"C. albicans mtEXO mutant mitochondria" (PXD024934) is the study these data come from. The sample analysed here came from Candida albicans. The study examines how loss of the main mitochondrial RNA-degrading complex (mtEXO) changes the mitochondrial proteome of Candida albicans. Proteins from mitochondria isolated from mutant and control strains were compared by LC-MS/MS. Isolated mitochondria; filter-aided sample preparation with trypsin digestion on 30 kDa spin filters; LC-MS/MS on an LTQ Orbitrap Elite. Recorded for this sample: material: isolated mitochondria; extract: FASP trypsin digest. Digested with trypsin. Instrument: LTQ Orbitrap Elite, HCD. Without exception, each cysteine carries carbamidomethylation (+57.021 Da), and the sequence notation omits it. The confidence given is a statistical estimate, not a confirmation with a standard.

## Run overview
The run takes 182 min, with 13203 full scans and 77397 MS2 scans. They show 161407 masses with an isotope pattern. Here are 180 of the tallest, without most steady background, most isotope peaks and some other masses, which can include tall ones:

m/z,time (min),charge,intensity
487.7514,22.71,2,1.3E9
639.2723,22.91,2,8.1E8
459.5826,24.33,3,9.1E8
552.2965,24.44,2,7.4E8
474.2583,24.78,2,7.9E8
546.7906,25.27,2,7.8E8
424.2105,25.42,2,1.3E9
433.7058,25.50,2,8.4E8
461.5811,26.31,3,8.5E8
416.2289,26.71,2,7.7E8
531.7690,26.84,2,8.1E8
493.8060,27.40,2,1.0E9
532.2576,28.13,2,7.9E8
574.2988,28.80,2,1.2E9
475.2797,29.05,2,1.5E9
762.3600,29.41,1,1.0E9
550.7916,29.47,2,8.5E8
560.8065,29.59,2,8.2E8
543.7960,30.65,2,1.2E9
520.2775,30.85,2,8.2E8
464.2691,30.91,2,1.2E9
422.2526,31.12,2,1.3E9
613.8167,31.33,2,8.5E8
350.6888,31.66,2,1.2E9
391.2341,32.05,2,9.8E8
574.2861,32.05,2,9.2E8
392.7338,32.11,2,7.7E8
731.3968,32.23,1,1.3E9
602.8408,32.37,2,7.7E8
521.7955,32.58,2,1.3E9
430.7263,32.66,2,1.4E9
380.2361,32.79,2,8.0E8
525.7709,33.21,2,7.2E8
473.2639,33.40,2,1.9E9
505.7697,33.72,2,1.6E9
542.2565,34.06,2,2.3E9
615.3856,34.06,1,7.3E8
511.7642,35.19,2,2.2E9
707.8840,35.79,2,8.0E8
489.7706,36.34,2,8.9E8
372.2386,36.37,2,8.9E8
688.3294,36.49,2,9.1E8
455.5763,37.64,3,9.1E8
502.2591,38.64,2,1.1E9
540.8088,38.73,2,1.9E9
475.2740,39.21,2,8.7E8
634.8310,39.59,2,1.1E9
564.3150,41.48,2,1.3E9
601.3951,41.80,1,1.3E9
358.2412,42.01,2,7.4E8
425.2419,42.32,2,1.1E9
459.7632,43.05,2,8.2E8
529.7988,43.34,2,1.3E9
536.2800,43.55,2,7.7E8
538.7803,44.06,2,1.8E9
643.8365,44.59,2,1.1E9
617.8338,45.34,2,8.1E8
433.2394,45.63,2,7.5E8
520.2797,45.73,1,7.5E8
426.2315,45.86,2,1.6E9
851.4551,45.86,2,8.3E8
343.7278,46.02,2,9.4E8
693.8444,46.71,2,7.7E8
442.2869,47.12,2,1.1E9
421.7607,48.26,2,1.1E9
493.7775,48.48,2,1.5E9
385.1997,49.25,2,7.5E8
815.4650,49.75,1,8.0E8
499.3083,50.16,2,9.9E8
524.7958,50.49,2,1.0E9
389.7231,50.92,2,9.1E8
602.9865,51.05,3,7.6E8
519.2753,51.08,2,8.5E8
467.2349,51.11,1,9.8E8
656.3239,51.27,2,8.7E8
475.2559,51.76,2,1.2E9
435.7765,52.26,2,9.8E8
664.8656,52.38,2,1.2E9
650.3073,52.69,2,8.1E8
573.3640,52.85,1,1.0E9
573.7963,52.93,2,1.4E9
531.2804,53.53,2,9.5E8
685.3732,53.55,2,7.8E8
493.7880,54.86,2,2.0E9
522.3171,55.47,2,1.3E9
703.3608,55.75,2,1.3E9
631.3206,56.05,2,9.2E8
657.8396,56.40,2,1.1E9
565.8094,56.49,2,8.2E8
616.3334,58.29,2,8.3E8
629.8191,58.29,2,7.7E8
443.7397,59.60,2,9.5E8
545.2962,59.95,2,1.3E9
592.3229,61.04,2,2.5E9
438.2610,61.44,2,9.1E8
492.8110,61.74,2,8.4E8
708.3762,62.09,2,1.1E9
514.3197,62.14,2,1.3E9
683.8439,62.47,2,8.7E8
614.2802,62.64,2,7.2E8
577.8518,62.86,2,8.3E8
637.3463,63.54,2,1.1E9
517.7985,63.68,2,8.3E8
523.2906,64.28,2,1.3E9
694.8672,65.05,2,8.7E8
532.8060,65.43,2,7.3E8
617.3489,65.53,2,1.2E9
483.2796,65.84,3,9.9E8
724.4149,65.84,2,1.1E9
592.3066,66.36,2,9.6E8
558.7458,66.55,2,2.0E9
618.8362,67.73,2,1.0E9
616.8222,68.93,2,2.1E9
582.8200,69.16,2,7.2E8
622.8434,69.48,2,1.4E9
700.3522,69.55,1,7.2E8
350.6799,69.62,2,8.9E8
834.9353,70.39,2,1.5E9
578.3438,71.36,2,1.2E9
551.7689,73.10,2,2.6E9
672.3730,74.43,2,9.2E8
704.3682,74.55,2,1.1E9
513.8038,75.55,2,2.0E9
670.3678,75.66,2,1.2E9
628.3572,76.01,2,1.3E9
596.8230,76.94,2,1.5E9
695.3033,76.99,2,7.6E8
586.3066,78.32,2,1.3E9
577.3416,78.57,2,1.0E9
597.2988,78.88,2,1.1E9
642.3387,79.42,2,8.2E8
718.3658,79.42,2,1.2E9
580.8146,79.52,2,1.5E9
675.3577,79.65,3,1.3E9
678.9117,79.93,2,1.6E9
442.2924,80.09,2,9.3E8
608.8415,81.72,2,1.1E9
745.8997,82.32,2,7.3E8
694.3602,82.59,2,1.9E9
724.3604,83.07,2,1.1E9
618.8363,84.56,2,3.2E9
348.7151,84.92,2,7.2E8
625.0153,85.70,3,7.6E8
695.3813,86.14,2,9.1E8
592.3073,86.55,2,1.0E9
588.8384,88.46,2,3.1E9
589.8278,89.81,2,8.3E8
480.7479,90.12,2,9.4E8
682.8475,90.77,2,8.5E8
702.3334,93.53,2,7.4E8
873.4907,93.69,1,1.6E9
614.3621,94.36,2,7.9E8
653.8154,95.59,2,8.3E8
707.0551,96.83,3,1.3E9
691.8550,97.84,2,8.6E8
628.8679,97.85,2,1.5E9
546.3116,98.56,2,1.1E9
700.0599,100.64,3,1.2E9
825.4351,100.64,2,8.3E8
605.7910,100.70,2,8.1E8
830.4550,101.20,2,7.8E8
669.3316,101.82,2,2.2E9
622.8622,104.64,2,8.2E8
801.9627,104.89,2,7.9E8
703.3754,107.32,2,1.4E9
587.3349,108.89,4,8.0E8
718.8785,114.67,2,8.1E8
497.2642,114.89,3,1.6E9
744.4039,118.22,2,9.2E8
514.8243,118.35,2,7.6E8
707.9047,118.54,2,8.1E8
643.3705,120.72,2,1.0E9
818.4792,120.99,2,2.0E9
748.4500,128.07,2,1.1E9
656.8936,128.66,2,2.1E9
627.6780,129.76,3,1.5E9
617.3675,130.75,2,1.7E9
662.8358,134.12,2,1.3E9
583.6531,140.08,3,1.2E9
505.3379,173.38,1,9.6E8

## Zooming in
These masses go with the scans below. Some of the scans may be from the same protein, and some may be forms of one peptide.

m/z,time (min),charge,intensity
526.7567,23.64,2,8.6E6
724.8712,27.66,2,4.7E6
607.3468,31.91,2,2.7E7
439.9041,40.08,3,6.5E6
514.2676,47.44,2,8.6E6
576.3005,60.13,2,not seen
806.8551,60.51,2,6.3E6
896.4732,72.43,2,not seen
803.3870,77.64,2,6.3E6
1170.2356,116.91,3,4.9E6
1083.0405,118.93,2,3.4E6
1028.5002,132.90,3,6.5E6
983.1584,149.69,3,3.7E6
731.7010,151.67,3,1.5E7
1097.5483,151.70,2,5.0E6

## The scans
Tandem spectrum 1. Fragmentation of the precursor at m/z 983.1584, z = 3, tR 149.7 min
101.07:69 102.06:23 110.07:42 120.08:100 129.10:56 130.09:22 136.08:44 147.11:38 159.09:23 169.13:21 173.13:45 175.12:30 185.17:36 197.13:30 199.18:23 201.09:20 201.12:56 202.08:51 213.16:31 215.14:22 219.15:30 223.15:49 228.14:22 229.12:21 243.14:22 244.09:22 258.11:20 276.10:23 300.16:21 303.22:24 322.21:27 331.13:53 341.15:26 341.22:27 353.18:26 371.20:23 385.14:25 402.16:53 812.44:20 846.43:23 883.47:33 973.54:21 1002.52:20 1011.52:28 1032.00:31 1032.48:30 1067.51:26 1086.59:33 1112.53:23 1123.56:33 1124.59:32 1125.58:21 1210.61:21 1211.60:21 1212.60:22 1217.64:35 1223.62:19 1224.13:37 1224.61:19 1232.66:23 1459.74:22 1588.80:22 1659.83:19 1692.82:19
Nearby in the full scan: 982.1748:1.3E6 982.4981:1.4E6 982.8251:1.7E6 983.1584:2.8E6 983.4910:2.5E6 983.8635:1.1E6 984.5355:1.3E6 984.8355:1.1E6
Annotated peaks:
imm Q	101.07
imm E	102.06
y1-H2O	129.10
y1-NH3	130.09
y1	147.11
b2	202.08
int EAV	300.16
y2	303.22
b3	331.13
b4-NH3	385.14
b4	402.16
y9	1086.59
y19^2	1123.56
y10	1217.64
y21^2	1223.62
y21^2+i	1224.13
y13	1588.80
y14	1659.83
Possible sequences:
  SNEAVTVLTDEQAEEIMAQLNEIDRK as its M+1 isotope: high, 90%
Protein: non-specific serine/threonine protein kinase (HRK1, Q5A7Q8)

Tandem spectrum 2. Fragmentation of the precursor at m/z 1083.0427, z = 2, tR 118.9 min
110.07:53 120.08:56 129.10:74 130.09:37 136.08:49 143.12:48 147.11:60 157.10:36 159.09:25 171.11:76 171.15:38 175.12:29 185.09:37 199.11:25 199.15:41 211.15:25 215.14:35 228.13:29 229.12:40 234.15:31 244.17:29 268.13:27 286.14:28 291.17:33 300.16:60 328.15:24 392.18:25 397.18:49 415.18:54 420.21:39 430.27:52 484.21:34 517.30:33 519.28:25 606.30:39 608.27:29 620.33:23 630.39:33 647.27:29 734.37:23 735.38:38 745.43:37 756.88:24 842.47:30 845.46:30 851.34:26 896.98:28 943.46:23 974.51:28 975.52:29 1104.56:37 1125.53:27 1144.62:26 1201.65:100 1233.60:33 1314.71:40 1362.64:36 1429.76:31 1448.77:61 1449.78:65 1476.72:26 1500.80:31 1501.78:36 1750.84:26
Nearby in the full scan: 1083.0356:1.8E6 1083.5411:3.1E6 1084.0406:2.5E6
Annotated peaks:
y1-H2O	129.10
y1-NH3	130.09
imm Y	136.08
y1	147.11
a2	157.10
b2	185.09
int IGG	228.13
b3-H2O	268.13
b3	286.14
int PTE	328.15
b4-H2O	397.18
b4	415.18
b5-H2O	484.21
y4	517.30
y5	630.39
b6-H2O	647.27
y7	845.46
b8	851.34
y8	974.51
y10	1144.62
y11	1201.65
y13	1429.76
y14	1500.80
Possible sequences:
  SPTESYADIGGLESQIQEIK: very high, 99%
Protein: 26S proteasome regulatory subunit 4 homolog (RPT2, A0A1D8PIV7)
Likely interfering peptide: GIEYLDLEEEQLNTVEGSK, charge 2, m/z 1083.53; its peaks: b2 171.11, y2 234.15, y3 291.17, b3 300.16, y4 420.21, y5 519.28, y7 734.37, y9 975.52, y10 1104.56, y11 1233.60, y12 1362.64

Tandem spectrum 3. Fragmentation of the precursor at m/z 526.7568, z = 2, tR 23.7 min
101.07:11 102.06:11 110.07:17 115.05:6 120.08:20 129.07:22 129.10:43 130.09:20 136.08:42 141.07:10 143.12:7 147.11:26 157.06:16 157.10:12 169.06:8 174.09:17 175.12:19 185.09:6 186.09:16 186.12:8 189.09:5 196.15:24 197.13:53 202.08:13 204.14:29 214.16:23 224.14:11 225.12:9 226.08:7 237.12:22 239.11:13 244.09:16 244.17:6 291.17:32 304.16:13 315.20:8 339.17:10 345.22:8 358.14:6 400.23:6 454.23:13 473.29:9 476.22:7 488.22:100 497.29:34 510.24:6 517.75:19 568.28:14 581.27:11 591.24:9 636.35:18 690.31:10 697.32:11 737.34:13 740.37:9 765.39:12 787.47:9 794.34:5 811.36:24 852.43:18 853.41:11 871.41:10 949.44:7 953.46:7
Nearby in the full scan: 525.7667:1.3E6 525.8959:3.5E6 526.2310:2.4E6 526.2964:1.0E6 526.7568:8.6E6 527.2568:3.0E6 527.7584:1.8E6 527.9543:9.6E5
Annotated peaks:
a1	101.07
imm E	102.06
y1-H2O	129.10
y1-NH3	130.09
imm Y	136.08
y1	147.11
y2-H2O	186.12
y2	204.14
a2	214.16
b2-H2O	224.14
b2-NH3	225.12
y3	291.17
b3-NH3	339.17
int NEN	358.14
y4	454.23
prec-H2O^2	517.75
y5	568.28
b5-H2O	581.27
y6	697.32
y7-NH3	794.34
y7	811.36
Possible sequences:
  QLNENYSGK: very high, 99%
Protein: Mitochondrial 37S ribosomal protein RSM22 (RSM22, Q5A2C7)

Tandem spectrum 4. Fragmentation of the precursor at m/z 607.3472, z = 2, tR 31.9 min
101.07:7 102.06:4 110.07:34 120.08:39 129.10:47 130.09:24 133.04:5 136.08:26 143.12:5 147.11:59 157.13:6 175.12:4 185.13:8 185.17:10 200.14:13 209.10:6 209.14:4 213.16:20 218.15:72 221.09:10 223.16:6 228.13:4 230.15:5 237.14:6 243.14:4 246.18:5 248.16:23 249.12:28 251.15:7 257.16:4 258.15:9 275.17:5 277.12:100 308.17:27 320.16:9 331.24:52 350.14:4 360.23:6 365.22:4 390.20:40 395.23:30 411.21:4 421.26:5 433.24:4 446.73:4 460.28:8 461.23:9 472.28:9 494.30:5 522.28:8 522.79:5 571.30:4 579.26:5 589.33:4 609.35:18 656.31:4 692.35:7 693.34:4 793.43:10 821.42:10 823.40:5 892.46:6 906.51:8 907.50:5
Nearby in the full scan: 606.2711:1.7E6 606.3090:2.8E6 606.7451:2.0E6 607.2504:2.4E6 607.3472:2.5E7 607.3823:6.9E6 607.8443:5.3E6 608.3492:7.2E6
Annotated peaks:
imm Q	101.07
imm H	110.07
y1-H2O	129.10
y1-NH3	130.09
imm Y	136.08
a2	143.12
y1	147.11
y2-H2O	257.16
y2-NH3	258.15
y2	275.17
b3	308.17
b4	421.26
y8^2	522.28
y6	793.43
y7	906.51
Possible sequences:
  VAHIYQNLQK: high, 90%
Protein: Mitochondrial 37S ribosomal protein RSM22 (RSM22, Q5A2C7)

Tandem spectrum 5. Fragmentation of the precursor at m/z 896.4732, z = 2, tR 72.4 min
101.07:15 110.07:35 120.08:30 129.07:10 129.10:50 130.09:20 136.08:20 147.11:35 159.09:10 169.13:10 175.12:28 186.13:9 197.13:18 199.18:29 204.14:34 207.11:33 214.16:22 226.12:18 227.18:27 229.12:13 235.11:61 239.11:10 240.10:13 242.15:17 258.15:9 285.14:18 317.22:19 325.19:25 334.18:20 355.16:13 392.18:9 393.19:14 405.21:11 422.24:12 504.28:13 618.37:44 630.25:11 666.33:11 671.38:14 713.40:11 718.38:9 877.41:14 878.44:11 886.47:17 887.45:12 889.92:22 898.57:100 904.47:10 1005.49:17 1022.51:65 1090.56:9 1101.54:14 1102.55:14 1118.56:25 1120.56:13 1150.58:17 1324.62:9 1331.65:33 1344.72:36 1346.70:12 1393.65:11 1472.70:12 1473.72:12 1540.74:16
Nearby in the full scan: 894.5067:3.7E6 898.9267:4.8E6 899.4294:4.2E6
Annotated peaks:
a1	101.07
y1-H2O	129.10
y1-NH3	130.09
imm Y	136.08
y1	147.11
y2-H2O	186.13
y2	204.14
a2	214.16
b2	242.15
y3	317.22
b9-NH3	1101.54
b9	1118.56
Possible sequences:
  QIMIRPESYPQELGK as its M+3 isotope: moderate, 65%
  QIMIRPESYPQ(deam)ELGK as its M+2 isotope: very low, 15%
  something else: very low, 20%
Deamidation and a 13C precursor both add about 1 Da.
Protein: Mitochondrial 37S ribosomal protein RSM22 (RSM22, Q5A2C7), if the peptide is right

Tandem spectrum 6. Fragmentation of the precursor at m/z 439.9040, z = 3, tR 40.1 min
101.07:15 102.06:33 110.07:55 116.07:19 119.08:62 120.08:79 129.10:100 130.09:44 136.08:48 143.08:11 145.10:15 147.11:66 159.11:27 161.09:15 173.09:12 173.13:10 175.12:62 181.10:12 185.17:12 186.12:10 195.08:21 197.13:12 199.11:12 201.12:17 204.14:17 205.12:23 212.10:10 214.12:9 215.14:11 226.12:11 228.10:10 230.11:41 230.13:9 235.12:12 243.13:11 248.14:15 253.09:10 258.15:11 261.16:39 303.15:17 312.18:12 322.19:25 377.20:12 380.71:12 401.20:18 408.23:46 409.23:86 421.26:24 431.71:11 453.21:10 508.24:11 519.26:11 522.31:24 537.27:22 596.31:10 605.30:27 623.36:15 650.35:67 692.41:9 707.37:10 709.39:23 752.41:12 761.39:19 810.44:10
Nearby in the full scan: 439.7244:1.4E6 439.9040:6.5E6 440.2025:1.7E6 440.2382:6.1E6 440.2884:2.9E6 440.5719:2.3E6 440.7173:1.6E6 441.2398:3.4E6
Annotated peaks:
imm E	102.06
imm H	110.07
y1	175.12
a2	201.12
y3^2	205.12
y2	312.18
y3	409.23
b4	453.21
y6	752.41
Possible sequences:
  IDHSITELPHR: high, 90%
Protein: Mitochondrial 37S ribosomal protein RSM22 (RSM22, Q5A2C7)

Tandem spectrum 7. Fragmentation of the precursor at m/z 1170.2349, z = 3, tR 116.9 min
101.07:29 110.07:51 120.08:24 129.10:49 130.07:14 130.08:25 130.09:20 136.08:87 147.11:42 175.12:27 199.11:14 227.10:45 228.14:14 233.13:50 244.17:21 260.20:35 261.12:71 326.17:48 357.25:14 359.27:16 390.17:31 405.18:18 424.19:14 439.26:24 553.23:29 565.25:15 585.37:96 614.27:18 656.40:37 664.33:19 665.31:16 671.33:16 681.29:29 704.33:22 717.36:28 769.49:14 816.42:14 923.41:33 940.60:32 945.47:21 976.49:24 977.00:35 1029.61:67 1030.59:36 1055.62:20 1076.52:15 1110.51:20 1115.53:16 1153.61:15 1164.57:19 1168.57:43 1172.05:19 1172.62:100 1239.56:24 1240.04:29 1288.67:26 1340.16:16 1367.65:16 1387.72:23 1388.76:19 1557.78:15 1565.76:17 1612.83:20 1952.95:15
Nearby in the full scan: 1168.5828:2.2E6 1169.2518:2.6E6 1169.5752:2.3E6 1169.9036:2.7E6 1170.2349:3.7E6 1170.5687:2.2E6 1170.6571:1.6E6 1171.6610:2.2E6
Annotated peaks:
imm Q	101.07
imm H	110.07
imm F	120.08
y1-H2O	129.10
y1-NH3	130.09
imm Y	136.08
y1	147.11
int PE-CO	199.11
int PE	227.10
a2	233.13
y2	260.20
b2	261.12
int PEV	326.17
y3	359.27
int PYE	390.17
int EQF	405.18
b3	424.19
int PEVL	439.26
b4	553.23
y5	585.37
y6	656.40
int PCHGIV	664.33
b5	681.29
y7	769.49
y18^2	976.49
y9	1029.61
b22^2	1239.56
y12	1288.67
y25^2	1340.16
y13	1387.72
Possible sequences:
  YPYEQFGNNNSIQPCHGIVGSDPYLAPEVLK as its M+2 isotope: high, 85%
  something else: very low, 15%
Protein: non-specific serine/threonine protein kinase (HRK1, Q5A7Q8)

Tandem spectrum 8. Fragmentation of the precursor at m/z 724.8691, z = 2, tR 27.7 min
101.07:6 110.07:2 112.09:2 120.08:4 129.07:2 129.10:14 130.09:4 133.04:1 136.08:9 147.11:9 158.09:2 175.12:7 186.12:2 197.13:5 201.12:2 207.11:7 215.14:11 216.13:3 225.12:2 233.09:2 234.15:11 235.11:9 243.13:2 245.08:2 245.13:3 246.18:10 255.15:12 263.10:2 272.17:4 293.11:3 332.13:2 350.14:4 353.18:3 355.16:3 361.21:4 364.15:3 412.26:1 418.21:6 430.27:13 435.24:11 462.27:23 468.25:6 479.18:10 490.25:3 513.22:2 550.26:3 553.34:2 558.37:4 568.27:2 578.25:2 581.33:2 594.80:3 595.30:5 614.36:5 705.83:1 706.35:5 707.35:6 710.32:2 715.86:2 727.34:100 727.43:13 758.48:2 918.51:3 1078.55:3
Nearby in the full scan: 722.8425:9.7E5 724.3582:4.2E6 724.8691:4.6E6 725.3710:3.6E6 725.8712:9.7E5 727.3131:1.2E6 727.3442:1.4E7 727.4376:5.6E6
Annotated peaks:
imm Q	101.07
y1-H2O	129.10
y1-NH3	130.09
imm C(cam)	133.04
y1	147.11
a2	215.14
y2-H2O	216.13
b2-H2O	225.12
y2	234.15
b2	243.13
b3-H2O	353.18
y4-H2O	412.26
y4	430.27
b4-H2O	513.22
b9-NH3^2	550.26
y5	558.37
y10-H2O^2	594.80
y10-NH3^2	595.30
prec-H2O^2	715.86
y7	758.48
y8	918.51
y9	1078.55
Possible sequences:
  EIQCCTVKPVSK: very high, 99%
Protein: non-specific serine/threonine protein kinase (HRK1, Q5A7Q8)

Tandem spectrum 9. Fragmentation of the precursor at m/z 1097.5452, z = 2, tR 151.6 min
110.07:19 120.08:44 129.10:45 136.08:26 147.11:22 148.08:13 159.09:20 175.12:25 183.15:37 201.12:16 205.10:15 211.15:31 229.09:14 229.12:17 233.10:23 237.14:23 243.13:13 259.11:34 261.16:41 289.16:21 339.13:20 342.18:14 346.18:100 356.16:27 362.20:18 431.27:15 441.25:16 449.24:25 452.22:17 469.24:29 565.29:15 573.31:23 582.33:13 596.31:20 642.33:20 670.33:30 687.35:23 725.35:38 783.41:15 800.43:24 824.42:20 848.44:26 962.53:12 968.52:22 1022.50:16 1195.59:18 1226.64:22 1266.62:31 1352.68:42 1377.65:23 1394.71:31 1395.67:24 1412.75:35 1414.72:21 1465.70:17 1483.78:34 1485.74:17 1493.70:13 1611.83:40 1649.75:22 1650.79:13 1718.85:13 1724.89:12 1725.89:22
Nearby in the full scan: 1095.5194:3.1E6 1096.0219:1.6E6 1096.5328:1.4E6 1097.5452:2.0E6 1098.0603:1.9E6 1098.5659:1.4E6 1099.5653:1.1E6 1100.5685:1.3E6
Annotated peaks: none made
Possible sequences: no reliable match

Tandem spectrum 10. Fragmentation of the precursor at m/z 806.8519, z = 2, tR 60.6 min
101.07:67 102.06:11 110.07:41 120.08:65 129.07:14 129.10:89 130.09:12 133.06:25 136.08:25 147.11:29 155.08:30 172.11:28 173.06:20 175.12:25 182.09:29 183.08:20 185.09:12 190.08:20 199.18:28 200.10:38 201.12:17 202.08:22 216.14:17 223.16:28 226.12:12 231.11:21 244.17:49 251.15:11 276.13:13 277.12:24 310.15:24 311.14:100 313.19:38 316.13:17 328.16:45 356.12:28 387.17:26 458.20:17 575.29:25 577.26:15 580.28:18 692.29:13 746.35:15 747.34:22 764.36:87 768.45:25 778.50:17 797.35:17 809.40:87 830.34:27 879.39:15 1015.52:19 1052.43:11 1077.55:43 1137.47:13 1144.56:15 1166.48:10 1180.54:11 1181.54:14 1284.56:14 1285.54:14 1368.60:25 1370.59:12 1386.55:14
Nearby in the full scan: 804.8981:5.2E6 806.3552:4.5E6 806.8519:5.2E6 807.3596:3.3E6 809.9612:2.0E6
Annotated peaks:
a1	101.07
imm E	102.06
imm F	120.08
y1	133.06
a2	172.11
y2-NH3	173.06
b2-H2O	182.09
b2-NH3	183.08
int PS	185.09
y2	190.08
b2	200.10
int SK	216.14
int QF	276.13
int FE	277.12
b3-H2O	310.15
b3-NH3	311.14
int PSK	313.19
b3	328.16
b4-NH3	458.20
int PSKFD	575.29
y5	580.28
y7-H2O	746.35
y7-NH3	747.34
y7	764.36
prec-H2O^2	797.35
b7-H2O	830.34
y8	879.39
y10	1137.47
Possible sequences:
  QAQFEEDPSKFDGN as its M+1 isotope: very high, 99%
Protein: Mitochondrial 37S ribosomal protein RSM22 (RSM22, Q5A2C7)

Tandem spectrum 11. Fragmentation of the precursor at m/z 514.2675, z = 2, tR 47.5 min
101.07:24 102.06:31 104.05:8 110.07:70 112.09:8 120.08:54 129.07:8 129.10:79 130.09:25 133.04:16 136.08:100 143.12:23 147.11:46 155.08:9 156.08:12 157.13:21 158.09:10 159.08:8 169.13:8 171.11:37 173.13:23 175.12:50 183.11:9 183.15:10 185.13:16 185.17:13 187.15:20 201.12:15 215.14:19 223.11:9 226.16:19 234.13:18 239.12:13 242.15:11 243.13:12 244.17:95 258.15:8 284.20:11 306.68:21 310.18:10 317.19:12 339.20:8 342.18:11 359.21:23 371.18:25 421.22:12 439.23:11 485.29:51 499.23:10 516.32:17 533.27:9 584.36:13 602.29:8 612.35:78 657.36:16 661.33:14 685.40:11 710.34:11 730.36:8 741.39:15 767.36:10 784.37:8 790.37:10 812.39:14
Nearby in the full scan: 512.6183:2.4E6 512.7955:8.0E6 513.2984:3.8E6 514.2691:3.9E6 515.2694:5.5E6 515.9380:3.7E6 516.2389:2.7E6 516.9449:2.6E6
Annotated peaks:
imm Q	101.07
y1-H2O	129.10
y1-NH3	130.09
a1	133.04
y1	147.11
y2-H2O	226.16
y2	244.17
b3	371.18
b4	499.23
y6	657.36
b7	784.37
Possible sequences:
  CPLQLGDPK: very high, 98%
Protein: Mitochondrial 37S ribosomal protein RSM22 (RSM22, Q5A2C7)
Likely interfering peptide: VAIEPGVPSR, charge 2, m/z 512.80; its peaks: b2 171.11, y1 175.12, b3 284.20, y3 359.21, y6 612.35, y7 741.39

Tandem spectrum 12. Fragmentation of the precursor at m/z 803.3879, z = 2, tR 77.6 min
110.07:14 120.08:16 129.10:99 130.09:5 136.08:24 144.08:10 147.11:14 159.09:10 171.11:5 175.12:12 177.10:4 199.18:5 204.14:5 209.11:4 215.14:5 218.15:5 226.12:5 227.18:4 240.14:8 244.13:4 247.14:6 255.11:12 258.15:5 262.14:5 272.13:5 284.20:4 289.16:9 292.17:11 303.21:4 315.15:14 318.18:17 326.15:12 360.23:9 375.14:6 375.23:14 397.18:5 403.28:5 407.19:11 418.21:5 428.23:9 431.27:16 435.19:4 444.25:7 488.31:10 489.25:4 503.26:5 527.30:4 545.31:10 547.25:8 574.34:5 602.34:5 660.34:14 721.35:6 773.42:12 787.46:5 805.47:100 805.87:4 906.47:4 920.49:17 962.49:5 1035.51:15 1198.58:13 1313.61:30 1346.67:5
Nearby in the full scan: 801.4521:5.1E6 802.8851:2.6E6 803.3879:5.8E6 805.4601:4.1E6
Annotated peaks:
imm F	120.08
imm Y	136.08
y1	175.12
y2	289.16
b2	292.17
b3	407.19
y3	418.21
y4	547.25
y5	660.34
y11^2	721.35
y6	773.42
y7	920.49
y8	1035.51
y9	1198.58
y10	1313.61
Possible sequences:
  YKDYDFIIEENR as its M+1 isotope: very high, 99%
Protein: Mitochondrial 37S ribosomal protein RSM22 (RSM22, Q5A2C7)

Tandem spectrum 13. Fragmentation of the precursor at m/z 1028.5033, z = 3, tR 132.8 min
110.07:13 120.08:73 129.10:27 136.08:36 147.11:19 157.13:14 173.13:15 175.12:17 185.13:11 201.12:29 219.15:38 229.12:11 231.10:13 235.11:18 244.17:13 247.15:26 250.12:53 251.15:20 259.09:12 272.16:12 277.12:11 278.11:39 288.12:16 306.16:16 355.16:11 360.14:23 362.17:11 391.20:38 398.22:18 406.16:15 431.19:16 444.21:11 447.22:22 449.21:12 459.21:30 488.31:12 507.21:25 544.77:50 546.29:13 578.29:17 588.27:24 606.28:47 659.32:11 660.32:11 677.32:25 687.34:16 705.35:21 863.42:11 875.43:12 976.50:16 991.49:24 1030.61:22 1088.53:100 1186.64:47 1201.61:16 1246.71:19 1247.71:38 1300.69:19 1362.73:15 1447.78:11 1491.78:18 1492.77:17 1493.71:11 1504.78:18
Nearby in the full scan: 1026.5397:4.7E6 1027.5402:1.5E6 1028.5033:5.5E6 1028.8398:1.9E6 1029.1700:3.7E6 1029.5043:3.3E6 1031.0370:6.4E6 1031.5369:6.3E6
Annotated peaks:
imm H	110.07
imm F	120.08
imm Y	136.08
y1	175.12
a2	250.12
b2	278.11
int PEQ	355.16
b3	391.20
int IESE	459.21
y9^2	544.77
y8	991.49
y9	1088.53
y10	1201.61
y11	1300.69
b13-NH3	1493.71
Possible sequences:
  NYLSPEQIEGHIESEGVLPPQEMSPFR: low, 60%
  something else: low, 40%
Protein: Mitochondrial 37S ribosomal protein RSM22 (RSM22, Q5A2C7), if the peptide is right

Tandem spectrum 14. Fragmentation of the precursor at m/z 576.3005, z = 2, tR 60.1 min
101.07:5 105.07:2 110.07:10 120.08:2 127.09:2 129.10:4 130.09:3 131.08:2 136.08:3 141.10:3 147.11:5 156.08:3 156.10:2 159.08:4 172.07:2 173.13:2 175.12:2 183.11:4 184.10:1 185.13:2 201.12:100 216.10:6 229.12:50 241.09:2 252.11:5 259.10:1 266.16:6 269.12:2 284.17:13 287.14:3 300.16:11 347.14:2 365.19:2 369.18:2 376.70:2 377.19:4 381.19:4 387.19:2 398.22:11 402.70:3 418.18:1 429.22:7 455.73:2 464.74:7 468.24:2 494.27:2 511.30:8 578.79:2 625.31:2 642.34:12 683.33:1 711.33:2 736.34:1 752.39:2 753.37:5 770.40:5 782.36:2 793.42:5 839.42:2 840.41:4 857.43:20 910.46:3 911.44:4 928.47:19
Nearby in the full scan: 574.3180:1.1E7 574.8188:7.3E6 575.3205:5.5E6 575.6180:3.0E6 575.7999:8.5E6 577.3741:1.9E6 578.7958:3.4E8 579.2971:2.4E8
Annotated peaks: none made
Possible sequences: none found

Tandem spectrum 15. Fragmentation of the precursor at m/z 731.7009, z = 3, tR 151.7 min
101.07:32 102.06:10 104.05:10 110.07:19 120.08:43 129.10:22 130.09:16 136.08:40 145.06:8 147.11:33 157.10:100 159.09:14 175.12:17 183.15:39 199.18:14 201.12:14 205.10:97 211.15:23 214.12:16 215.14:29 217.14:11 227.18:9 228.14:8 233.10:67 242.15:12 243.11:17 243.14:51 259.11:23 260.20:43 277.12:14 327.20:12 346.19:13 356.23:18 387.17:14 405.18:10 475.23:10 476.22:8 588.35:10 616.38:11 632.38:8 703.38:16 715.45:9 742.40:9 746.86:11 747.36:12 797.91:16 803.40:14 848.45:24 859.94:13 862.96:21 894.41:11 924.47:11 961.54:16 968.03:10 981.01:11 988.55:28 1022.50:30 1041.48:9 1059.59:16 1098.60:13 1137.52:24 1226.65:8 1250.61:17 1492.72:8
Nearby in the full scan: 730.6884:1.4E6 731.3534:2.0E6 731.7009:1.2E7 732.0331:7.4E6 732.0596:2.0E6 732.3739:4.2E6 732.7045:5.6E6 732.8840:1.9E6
Annotated peaks:
imm Q	101.07
imm E	102.06
imm M	104.05
imm F	120.08
y1-H2O	129.10
y1-NH3	130.09
y1	147.11
a2	205.10
b2	233.10
y2	260.20
int DDR	387.17
b4	475.23
y5	588.35
y6	703.38
y13^2	746.86
y13^2+i	747.36
y14^2	803.40
y15^2	859.94
y16^2	924.47
y17^2	981.01
y9	1022.50
y10	1137.52
y11	1250.61
y13	1492.72
Possible sequences:
  TMLELLNQLDGFDDRGDIK: very high, 99%
Protein: 26S proteasome regulatory subunit 4 homolog (RPT2, A0A1D8PIV7)
Likely interfering peptide: SGNPIIQAWQHLSETGSVLR, charge 3, m/z 731.72; its peaks: b2 145.06, y1 175.12, y6 632.38, y8 848.45, y9 961.54, y10 1098.60, y11 1226.65

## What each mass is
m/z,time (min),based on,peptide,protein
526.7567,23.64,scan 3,QLNENYSGK,RSM22
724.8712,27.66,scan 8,EIQCCTVKPVSK,HRK1
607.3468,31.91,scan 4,VAHIYQNLQK,RSM22
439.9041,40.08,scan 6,IDHSITELPHR,RSM22
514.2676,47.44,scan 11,CPLQLGDPK,RSM22
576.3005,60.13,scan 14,unknown,-
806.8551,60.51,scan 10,QAQFEEDPSKFDGN as its M+1 isotope,RSM22
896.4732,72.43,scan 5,QIMIRPESYPQELGK as its M+3 isotope (uncertain),"RSM22, if the peptide is right"
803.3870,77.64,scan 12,YKDYDFIIEENR as its M+1 isotope,RSM22
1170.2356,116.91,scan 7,YPYEQFGNNNSIQPCHGIVGSDPYLAPEVLK as its M+2 isotope,HRK1
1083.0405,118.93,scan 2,SPTESYADIGGLESQIQEIK,RPT2
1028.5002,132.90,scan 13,NYLSPEQIEGHIESEGVLPPQEMSPFR (uncertain),"RSM22, if the peptide is right"
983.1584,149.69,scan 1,SNEAVTVLTDEQAEEIMAQLNEIDRK as its M+1 isotope,HRK1
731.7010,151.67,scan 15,TMLELLNQLDGFDDRGDIK,RPT2
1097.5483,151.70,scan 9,unknown,-

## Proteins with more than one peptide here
- Scans 1, 7 and 8: 3 peptides of non-specific serine/threonine protein kinase (HRK1, Q5A7Q8). These scans cover residues 369-399, 527-552 and 654-665 of its 696 residues.
- Scans 2 and 15: 2 peptides of 26S proteasome regulatory subunit 4 homolog (RPT2, A0A1D8PIV7). These scans cover residues 180-199 and 309-327 of its 441 residues.
- Scans 3, 4, 6, 10, 11 and 12: 6 peptides of Mitochondrial 37S ribosomal protein RSM22 (RSM22, Q5A2C7). These scans cover residues 34-45, 105-115, 137-146, 245-253, 496-504 and 744-757 of its 757 residues. Scans 5 and 13 may belong here too.